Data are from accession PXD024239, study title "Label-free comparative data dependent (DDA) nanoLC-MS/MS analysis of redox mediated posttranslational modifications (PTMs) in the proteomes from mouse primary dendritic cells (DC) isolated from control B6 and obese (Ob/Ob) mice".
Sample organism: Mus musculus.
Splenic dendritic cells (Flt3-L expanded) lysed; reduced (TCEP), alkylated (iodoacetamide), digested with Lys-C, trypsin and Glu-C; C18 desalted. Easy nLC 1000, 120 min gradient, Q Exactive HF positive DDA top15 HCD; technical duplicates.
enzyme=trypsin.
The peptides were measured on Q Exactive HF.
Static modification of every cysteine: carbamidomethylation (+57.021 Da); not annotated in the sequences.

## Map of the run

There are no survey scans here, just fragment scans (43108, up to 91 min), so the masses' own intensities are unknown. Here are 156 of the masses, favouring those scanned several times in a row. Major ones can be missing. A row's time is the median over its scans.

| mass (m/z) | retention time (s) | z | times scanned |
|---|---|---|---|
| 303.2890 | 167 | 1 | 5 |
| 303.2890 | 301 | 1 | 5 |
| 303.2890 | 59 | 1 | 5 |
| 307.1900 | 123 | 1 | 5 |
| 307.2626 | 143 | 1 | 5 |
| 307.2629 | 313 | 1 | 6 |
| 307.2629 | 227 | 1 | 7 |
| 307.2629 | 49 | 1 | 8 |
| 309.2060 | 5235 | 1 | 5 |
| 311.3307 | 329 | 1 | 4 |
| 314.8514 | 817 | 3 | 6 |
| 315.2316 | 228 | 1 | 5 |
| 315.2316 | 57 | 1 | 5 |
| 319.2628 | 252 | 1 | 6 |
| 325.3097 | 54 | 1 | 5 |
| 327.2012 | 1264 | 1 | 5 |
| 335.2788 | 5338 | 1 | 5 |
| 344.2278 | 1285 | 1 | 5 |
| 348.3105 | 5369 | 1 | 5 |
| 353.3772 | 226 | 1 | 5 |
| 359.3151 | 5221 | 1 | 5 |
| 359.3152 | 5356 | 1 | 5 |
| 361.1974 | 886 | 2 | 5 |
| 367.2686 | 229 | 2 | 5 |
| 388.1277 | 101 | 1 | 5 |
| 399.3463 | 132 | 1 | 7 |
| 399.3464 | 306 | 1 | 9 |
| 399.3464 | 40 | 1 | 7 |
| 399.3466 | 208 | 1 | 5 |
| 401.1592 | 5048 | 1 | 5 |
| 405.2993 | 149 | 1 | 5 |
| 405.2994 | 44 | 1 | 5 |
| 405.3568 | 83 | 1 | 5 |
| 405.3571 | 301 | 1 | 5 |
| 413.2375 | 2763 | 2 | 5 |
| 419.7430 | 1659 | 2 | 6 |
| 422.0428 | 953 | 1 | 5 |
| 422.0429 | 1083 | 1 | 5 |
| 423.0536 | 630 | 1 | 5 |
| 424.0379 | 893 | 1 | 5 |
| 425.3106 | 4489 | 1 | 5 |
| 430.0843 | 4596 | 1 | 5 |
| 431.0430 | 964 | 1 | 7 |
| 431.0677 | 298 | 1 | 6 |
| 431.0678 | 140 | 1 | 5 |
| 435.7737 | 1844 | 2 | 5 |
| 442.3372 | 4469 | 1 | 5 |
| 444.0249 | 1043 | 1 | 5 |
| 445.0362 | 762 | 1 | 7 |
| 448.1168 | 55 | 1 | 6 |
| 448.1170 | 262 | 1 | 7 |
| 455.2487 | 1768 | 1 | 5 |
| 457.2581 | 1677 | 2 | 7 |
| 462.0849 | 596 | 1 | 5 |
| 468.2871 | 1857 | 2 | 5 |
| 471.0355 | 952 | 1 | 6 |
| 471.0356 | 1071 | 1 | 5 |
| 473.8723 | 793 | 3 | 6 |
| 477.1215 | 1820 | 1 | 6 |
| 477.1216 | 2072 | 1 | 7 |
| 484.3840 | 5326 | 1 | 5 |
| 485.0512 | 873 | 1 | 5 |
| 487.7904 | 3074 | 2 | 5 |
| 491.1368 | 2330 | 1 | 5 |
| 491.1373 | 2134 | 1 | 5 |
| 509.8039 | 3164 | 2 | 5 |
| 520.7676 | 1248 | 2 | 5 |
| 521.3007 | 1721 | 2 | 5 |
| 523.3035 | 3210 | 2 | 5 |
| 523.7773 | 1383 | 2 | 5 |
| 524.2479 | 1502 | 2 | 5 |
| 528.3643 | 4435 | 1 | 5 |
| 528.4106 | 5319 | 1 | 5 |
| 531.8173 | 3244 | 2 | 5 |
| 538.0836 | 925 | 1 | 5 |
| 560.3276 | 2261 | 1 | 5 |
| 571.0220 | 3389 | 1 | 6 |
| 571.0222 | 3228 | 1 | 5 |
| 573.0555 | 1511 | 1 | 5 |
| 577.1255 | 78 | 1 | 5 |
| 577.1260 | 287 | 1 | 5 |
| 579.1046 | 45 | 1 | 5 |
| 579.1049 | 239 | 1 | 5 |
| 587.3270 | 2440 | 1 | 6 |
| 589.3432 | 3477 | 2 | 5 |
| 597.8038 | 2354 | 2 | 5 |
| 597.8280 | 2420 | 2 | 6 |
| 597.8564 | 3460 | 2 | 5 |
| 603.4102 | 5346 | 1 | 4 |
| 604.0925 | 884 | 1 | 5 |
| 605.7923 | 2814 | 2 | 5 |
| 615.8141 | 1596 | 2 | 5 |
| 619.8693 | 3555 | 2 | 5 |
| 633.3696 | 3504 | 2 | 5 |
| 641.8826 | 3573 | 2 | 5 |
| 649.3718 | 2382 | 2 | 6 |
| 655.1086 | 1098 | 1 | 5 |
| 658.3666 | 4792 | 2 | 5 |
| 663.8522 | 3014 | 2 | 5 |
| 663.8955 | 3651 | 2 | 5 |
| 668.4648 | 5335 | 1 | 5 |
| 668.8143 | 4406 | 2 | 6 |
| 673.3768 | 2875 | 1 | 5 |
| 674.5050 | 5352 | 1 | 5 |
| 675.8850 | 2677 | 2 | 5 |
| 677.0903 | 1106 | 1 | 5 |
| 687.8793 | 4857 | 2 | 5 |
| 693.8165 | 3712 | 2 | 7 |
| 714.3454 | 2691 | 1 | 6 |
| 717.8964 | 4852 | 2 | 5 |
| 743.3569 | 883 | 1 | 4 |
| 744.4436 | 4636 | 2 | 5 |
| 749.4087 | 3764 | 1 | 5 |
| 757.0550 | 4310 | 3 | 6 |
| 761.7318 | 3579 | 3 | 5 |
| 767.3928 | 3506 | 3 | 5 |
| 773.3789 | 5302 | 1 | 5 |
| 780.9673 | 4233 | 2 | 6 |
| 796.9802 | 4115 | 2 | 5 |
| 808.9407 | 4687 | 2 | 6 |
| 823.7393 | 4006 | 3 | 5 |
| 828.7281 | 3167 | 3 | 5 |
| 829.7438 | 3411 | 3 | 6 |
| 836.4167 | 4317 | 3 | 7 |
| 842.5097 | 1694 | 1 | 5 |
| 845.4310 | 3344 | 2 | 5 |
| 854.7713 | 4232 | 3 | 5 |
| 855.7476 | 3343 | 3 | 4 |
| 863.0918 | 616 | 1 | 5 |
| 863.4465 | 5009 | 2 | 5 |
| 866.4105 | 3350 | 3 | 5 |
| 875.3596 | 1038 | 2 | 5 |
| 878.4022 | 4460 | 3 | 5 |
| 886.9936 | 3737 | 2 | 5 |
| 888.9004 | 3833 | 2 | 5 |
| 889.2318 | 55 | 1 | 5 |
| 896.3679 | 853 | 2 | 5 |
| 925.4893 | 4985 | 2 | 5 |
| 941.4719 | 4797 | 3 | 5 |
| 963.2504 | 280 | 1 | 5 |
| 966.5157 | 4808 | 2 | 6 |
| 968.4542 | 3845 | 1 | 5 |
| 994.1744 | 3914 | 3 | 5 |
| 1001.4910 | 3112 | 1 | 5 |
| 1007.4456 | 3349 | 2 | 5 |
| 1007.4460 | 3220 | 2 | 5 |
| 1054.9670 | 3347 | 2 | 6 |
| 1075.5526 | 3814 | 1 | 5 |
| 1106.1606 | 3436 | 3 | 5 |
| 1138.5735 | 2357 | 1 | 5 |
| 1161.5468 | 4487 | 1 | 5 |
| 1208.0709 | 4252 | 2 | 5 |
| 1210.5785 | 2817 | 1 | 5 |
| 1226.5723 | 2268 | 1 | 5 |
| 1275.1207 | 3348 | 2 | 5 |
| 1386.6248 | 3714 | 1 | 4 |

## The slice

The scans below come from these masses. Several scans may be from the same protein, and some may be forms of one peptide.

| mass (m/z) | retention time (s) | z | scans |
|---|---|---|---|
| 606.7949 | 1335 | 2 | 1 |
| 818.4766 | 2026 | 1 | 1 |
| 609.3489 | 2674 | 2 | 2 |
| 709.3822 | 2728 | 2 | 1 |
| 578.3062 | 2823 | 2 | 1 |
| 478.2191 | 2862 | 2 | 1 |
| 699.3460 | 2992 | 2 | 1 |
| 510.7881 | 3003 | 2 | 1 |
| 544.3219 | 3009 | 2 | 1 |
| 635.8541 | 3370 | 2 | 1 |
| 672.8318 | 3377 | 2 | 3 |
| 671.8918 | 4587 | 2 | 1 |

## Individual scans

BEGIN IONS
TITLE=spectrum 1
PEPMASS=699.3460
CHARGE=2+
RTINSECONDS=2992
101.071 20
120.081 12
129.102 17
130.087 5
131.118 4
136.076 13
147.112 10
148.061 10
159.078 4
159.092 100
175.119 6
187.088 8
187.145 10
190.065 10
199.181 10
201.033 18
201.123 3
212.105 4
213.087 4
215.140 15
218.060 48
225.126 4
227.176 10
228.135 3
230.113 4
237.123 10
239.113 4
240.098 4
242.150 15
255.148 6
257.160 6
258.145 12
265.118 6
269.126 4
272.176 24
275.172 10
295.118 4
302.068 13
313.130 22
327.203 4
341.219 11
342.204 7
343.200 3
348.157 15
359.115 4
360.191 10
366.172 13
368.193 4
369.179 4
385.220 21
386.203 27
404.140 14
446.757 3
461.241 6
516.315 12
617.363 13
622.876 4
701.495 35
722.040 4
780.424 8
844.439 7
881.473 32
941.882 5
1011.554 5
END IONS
Candidate sequences:
1. GCWITYTLQQK [high]
Source protein: Integrin beta-2 (Itgb2, P11835)
Assignments:
Imm-Q	101.071
y1-H2O	129.102
y1-NH3	130.087
Imm-Y	136.076
y1	147.112
Imm-W	159.092
internal IT-CO	187.145
a2	190.065
internal IT	215.140
b2	218.060
internal TY-CO	237.123
internal LQ	242.150
y2-H2O	257.160
y2-NH3	258.145
internal TY	265.118
y2	275.172
internal TLQ	343.200
y3-H2O	385.220
y3-NH3	386.203
b3	404.140
y4	516.315
y5	617.363
y6	780.424
y7	881.473

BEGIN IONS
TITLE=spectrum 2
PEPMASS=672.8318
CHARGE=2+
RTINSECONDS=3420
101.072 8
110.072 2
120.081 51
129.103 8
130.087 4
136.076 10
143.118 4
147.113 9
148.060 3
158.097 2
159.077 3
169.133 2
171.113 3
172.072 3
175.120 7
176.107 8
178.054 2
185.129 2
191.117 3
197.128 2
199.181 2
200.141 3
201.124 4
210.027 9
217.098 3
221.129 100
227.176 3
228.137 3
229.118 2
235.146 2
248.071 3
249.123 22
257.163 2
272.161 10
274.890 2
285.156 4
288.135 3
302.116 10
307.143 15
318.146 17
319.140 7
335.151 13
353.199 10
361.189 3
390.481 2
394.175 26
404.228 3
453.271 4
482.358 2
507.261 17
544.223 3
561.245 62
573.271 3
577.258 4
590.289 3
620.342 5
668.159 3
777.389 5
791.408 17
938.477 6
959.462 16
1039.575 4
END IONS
Candidate sequences:
1. TFSAFGNILSCK [high]
Source protein: Polyadenylate-binding protein 1 (Pabpc1, P29341)
Assignments:
Imm-F	120.081
y1-H2O	129.103
y1-NH3	130.087
y1	147.113
internal SA	159.077
internal GN	172.072
internal IL-CO	199.181
internal LS	201.124
a2	221.129
internal IL	227.176
internal SC	248.071
b2	249.123
internal GNI	285.156
y2	307.143
b3-H2O	318.146
internal FGN	319.140
y3	394.175
y4	507.261
y5	620.342
y7	791.408
y8	938.477

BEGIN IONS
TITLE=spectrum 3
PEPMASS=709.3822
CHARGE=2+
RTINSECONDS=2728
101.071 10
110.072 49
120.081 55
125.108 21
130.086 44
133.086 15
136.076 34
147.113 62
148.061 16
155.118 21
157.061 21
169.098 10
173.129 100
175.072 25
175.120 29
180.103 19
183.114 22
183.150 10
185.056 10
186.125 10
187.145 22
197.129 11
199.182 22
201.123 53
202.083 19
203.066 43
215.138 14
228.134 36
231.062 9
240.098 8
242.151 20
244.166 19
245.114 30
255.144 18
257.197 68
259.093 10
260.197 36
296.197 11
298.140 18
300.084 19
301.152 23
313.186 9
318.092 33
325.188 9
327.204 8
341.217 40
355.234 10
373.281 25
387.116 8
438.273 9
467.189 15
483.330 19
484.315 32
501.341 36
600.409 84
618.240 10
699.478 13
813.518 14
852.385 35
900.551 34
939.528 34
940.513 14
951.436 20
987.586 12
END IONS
Candidate sequences:
1. LSDDSSNVVQLIK [high]
Source protein: Integrin beta-2 (Itgb2, P11835)
Assignments:
Imm-Q	101.071
y1-NH3	130.086
y1	147.113
a2	173.129
b2-H2O	183.114
b2	201.123
y2	260.197
b3-H2O	298.140
internal SDD-H2O	300.084
internal SNV	301.152
internal NVV	313.186
internal SDD	318.092
internal VVQ	327.204
internal VQL	341.217
internal QLI	355.234
y3	373.281
y4-H2O	483.330
y4-NH3	484.315
y4	501.341
y5	600.409
y6	699.478
y7	813.518
y8	900.551
y9	987.586

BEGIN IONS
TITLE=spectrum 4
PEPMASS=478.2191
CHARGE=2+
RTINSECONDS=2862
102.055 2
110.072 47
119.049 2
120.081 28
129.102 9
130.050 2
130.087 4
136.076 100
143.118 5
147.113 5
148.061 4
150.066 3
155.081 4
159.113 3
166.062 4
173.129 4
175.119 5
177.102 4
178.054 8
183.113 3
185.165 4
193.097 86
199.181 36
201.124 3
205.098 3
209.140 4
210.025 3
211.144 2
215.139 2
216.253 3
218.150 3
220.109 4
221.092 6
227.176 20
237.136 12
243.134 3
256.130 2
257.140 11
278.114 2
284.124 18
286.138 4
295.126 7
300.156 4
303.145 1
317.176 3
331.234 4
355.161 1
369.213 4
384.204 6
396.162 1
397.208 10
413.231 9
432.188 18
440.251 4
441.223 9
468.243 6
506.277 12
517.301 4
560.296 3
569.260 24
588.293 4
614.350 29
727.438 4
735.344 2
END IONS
Candidate sequences: no reliable match

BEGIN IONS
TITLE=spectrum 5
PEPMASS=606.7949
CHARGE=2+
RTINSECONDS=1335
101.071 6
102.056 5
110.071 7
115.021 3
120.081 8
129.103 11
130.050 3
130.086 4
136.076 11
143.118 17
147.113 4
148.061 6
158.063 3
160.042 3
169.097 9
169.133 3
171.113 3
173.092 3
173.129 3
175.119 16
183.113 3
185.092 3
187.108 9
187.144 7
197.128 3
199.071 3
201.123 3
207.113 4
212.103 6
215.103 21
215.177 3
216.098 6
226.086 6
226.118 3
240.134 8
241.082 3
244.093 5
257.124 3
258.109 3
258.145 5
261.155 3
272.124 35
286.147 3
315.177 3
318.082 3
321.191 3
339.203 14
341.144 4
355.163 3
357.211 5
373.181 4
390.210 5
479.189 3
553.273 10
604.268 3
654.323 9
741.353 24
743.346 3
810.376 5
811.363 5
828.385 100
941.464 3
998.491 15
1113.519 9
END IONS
Candidate sequences:
1. VDGISSTYSQR [high]
Source protein: Integrin alpha-4 (Itga4, Q00651)
Assignments:
Imm-Q	101.071
Imm-Y	136.076
internal GI-CO	143.118
internal GI	171.113
internal IS-CO	173.129
y1	175.119
internal IS-H2O	183.113
a2	187.108
internal IS	201.123
b2	215.103
internal SQ	216.098
internal GIS-H2O	240.134
internal GIS	258.145
b3	272.124
y3-NH3	373.181
y3	390.210
y4	553.273
y5	654.323
y6	741.353
y7-H2O	810.376
y7-NH3	811.363
y7	828.385
y8	941.464
y9	998.491
y10	1113.519

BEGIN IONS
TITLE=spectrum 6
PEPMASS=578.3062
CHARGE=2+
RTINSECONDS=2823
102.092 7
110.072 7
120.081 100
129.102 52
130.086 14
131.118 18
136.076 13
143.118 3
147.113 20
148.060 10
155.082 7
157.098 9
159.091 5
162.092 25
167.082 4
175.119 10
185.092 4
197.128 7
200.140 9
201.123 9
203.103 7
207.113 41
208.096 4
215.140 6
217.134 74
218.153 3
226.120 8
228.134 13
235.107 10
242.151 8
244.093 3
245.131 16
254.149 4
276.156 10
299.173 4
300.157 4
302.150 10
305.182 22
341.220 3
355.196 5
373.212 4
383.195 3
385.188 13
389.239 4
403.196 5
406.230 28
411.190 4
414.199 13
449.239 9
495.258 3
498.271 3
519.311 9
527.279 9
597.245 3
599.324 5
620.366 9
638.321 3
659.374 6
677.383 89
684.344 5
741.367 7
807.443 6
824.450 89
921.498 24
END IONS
Candidate sequences:
1. FSPFGTITSAK [high]
Source protein: Polyadenylate-binding protein 1 (Pabpc1, P29341)
Assignments:
Imm-F	120.081
y1-H2O	129.102
y1-NH3	130.086
y1	147.113
internal SP-CO	157.098
internal SP-H2O	167.082
internal SP	185.092
internal TI-H2O	197.128
y2-H2O	200.140
y2-NH3	201.123
a2	207.113
internal TI	215.140
internal PF-CO	217.134
y2	218.153
b2	235.107
internal PF	245.131
internal PFG	302.150
y3	305.182
internal PFGT	403.196
y4	406.230
y5	519.311
y6	620.366
y7-H2O	659.374
y7	677.383
y8	824.450
y9	921.498

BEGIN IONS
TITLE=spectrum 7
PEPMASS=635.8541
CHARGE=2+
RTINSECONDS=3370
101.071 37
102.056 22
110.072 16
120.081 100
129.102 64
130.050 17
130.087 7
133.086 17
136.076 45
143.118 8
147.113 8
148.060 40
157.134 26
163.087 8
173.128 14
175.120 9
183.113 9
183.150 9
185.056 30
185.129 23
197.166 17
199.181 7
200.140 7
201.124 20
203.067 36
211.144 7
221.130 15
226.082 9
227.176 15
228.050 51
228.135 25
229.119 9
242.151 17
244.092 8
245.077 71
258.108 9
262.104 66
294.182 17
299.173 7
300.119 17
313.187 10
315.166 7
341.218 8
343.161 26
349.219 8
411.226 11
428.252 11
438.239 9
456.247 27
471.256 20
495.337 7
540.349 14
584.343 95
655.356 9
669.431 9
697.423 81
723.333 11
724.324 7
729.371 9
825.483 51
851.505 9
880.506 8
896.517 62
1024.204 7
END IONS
Candidate sequences:
1. KLGGDLLQALNE [high]
Source protein: Integrin beta-2 (Itgb2, P11835)
Assignments:
Imm-Q	101.071
Imm-E	102.056
y1-H2O	130.050
y1	148.060
internal LGG	228.135
y2-H2O	244.092
y2-NH3	245.077
y2	262.104
internal ALN	299.173
internal LQA	313.187
internal LGGD	343.161
b7^2+	349.219
b5	471.256
b6	584.343
a7	669.431
b7	697.423
b8	825.483
b9	896.517

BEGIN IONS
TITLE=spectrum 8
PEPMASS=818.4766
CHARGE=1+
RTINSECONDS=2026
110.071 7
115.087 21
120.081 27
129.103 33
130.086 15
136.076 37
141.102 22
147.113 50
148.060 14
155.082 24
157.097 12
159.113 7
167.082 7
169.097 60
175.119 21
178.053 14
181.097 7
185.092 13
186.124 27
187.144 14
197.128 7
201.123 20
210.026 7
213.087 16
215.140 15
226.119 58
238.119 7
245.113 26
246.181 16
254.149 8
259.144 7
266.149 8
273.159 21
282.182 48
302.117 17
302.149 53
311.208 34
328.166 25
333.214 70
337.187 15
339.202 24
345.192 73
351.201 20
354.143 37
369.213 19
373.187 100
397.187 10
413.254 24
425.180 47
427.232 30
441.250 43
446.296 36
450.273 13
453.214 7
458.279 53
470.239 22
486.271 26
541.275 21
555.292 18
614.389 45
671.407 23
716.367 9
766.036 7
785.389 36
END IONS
Candidate sequences:
1. FGPALSVK [high]
Source protein: Polyadenylate-binding protein 1 (Pabpc1, P29341)
Assignments:
Imm-F	120.081
y1-H2O	129.103
y1	147.113
internal GPA	226.119
y2	246.181
internal PAL	282.182
b3	302.149
y3	333.214
internal GPAL	339.202
a4	345.192
internal PALS	369.213
b4	373.187
y4	446.296
a5	458.279
b5	486.271
b6-H2O	555.292
y6	614.389
y7	671.407

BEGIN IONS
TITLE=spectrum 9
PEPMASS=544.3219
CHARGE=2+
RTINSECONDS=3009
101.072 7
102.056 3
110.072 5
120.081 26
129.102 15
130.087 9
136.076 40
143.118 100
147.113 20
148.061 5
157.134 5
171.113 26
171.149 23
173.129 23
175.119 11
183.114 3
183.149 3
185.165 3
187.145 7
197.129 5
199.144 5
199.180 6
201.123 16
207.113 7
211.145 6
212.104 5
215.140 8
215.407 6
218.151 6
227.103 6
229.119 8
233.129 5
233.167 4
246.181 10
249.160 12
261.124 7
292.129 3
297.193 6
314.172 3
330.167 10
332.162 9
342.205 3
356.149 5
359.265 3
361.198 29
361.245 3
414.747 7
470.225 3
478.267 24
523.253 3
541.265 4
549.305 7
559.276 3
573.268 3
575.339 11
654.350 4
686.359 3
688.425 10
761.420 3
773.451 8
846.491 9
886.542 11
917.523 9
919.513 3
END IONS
Candidate sequences:
1. GIAGTLTDIVK [high]
Source protein: Integrin alpha-4 (Itga4, Q00651)
Assignments:
y1-H2O	129.102
y1-NH3	130.087
a2	143.118
y1	147.113
b2	171.113
y2	246.181
internal LTD	330.167
y3	359.265
y8-H2O^2+	414.747
y5	575.339
y6	688.425
y8	846.491
y9	917.523

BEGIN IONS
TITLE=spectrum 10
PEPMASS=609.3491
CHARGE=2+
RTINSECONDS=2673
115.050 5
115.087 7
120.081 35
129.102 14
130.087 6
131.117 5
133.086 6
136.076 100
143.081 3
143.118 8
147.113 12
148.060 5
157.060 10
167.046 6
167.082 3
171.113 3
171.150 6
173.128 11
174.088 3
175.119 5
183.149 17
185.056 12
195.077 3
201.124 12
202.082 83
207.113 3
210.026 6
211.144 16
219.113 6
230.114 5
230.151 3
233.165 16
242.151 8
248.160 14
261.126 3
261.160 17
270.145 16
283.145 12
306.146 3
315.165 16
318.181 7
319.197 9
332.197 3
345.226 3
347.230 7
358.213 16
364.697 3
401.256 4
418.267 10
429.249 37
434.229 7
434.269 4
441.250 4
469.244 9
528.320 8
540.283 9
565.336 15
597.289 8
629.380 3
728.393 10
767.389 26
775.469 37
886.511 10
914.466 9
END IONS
Candidate sequences:
1. SNIQPIFAVTK [high]
Source protein: Integrin beta-2 (Itgb2, P11835)
Assignments:
Imm-F	120.081
y1-H2O	129.102
y1-NH3	130.087
y1	147.113
a2	174.088
b2-NH3	185.056
b2	202.082
y2-H2O	230.151
y2	248.160
b3	315.165
internal FAV	318.181
internal IFA	332.197
y3	347.230
internal PIF	358.213
y4	418.267
internal PIFA	429.249
internal PIFAV	528.320
b5	540.283
y5	565.336
y7	775.469
y8-NH3	886.511

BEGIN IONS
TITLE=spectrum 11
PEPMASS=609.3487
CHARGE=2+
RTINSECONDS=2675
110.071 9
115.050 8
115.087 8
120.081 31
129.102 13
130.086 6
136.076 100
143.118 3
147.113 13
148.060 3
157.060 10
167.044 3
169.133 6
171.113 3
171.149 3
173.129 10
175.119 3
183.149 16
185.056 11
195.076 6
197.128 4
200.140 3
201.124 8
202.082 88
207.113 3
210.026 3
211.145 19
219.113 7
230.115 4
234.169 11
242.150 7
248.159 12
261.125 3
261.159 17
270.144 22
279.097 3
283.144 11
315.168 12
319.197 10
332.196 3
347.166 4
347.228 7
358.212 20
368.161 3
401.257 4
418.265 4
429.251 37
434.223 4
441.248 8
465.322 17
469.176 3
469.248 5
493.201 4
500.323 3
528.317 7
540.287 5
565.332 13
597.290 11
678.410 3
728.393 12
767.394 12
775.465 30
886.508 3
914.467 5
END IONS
The same precursor as scan 10 and at about the same time. Recurring here: that scan's b2, b3, y1, y2, y3, y4, y5 and y7.
Candidate sequences:
1. SNIQPIFAVTK [high]
Source protein: Integrin beta-2 (Itgb2, P11835)
Assignments:
Imm-F	120.081
y1-H2O	129.102
y1-NH3	130.086
y1	147.113
b2-NH3	185.056
b2	202.082
y2	248.159
b3	315.168
internal IFA	332.196
y3	347.228
internal PIF	358.212
y4	418.265
internal PIFA	429.251
internal PIFAV	528.317
y5	565.332
y6	678.410
y7	775.465
y8-NH3	886.508

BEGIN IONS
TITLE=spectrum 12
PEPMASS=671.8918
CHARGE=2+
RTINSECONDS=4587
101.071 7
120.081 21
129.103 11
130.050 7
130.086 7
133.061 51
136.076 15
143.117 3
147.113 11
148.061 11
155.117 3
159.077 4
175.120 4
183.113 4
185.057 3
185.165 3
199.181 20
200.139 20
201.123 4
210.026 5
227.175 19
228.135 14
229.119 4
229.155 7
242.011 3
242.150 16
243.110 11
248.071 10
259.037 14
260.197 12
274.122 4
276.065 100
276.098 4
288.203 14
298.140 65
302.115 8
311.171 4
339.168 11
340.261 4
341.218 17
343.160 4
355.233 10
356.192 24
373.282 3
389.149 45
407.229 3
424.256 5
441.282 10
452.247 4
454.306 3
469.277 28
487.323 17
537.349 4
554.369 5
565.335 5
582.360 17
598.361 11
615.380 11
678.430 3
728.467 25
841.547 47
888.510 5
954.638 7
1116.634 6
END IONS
Candidate sequences:
1. DCLILLQNLLK [high]
Source protein: General vesicular transport factor p115 (Uso1, Q9Z1Z0)
Assignments:
Imm-Q	101.071
y1-H2O	129.103
y1-NH3	130.086
y1	147.113
a2	248.071
y2	260.197
b2	276.065
internal LIL	340.261
internal NLL	341.218
internal LLQ	355.233
internal LQN	356.192
y3	373.282
b3	389.149
internal LLQN	469.277
y4	487.323
y5-NH3	598.361
y5	615.380
y6	728.467
y7	841.547
y8	954.638

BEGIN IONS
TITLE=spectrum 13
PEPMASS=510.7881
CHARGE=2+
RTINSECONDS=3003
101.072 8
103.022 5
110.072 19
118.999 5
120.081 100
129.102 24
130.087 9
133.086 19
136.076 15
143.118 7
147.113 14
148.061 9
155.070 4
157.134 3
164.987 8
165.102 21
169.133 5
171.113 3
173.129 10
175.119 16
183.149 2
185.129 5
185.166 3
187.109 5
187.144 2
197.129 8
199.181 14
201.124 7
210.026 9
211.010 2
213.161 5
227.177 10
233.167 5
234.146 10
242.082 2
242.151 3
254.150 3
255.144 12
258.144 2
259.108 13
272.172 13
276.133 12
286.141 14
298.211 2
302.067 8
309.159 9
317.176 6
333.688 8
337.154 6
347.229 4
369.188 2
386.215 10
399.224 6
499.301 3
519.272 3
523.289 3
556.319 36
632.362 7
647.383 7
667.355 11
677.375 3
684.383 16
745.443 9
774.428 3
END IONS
Candidate sequences:
1. FQLLGDISK [high]
Source protein: Sialic acid-binding Ig-like lectin 10 (Siglec10, Q80ZE3)
Assignments:
Imm-Q	101.072
Imm-F	120.081
y1-H2O	129.102
y1-NH3	130.087
y1	147.113
y2	234.146
b2-NH3	259.108
b2	276.133
internal LGD	286.141
y3	347.229
internal LLGD	399.224
y5	519.272
y6	632.362
y7	745.443

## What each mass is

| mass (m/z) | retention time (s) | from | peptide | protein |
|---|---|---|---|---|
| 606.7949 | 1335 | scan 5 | VDGISSTYSQR | Itga4 |
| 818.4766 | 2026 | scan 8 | FGPALSVK | Pabpc1 |
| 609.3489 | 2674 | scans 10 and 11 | SNIQPIFAVTK | Itgb2 |
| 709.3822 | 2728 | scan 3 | LSDDSSNVVQLIK | Itgb2 |
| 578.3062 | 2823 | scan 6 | FSPFGTITSAK | Pabpc1 |
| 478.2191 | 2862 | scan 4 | no label | - |
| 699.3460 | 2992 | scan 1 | GCWITYTLQQK | Itgb2 |
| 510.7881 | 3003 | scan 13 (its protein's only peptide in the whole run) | FQLLGDISK | Siglec10 (rests on one peptide) |
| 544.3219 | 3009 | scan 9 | GIAGTLTDIVK | Itga4 |
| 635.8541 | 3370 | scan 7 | KLGGDLLQALNE | Itgb2 |
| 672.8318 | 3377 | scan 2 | TFSAFGNILSCK | Pabpc1 |
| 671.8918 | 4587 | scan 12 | DCLILLQNLLK | Uso1 |

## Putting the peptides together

- Scans 1, 3, 7, 10 and 11: 4 peptides of Integrin beta-2 (Itgb2, P11835). These scans cover residues 149-160, 315-325, 346-358 and 671-681 of its 771 residues.
- Scans 2, 6 and 8: 3 peptides of Polyadenylate-binding protein 1 (Pabpc1, P29341). These scans cover residues 118-129, 214-221 and 314-324 of its 636 residues.
- Scans 5 and 9: 2 peptides of Integrin alpha-4 (Itga4, Q00651). These scans cover residues 414-424 and 875-885 of its 1039 residues.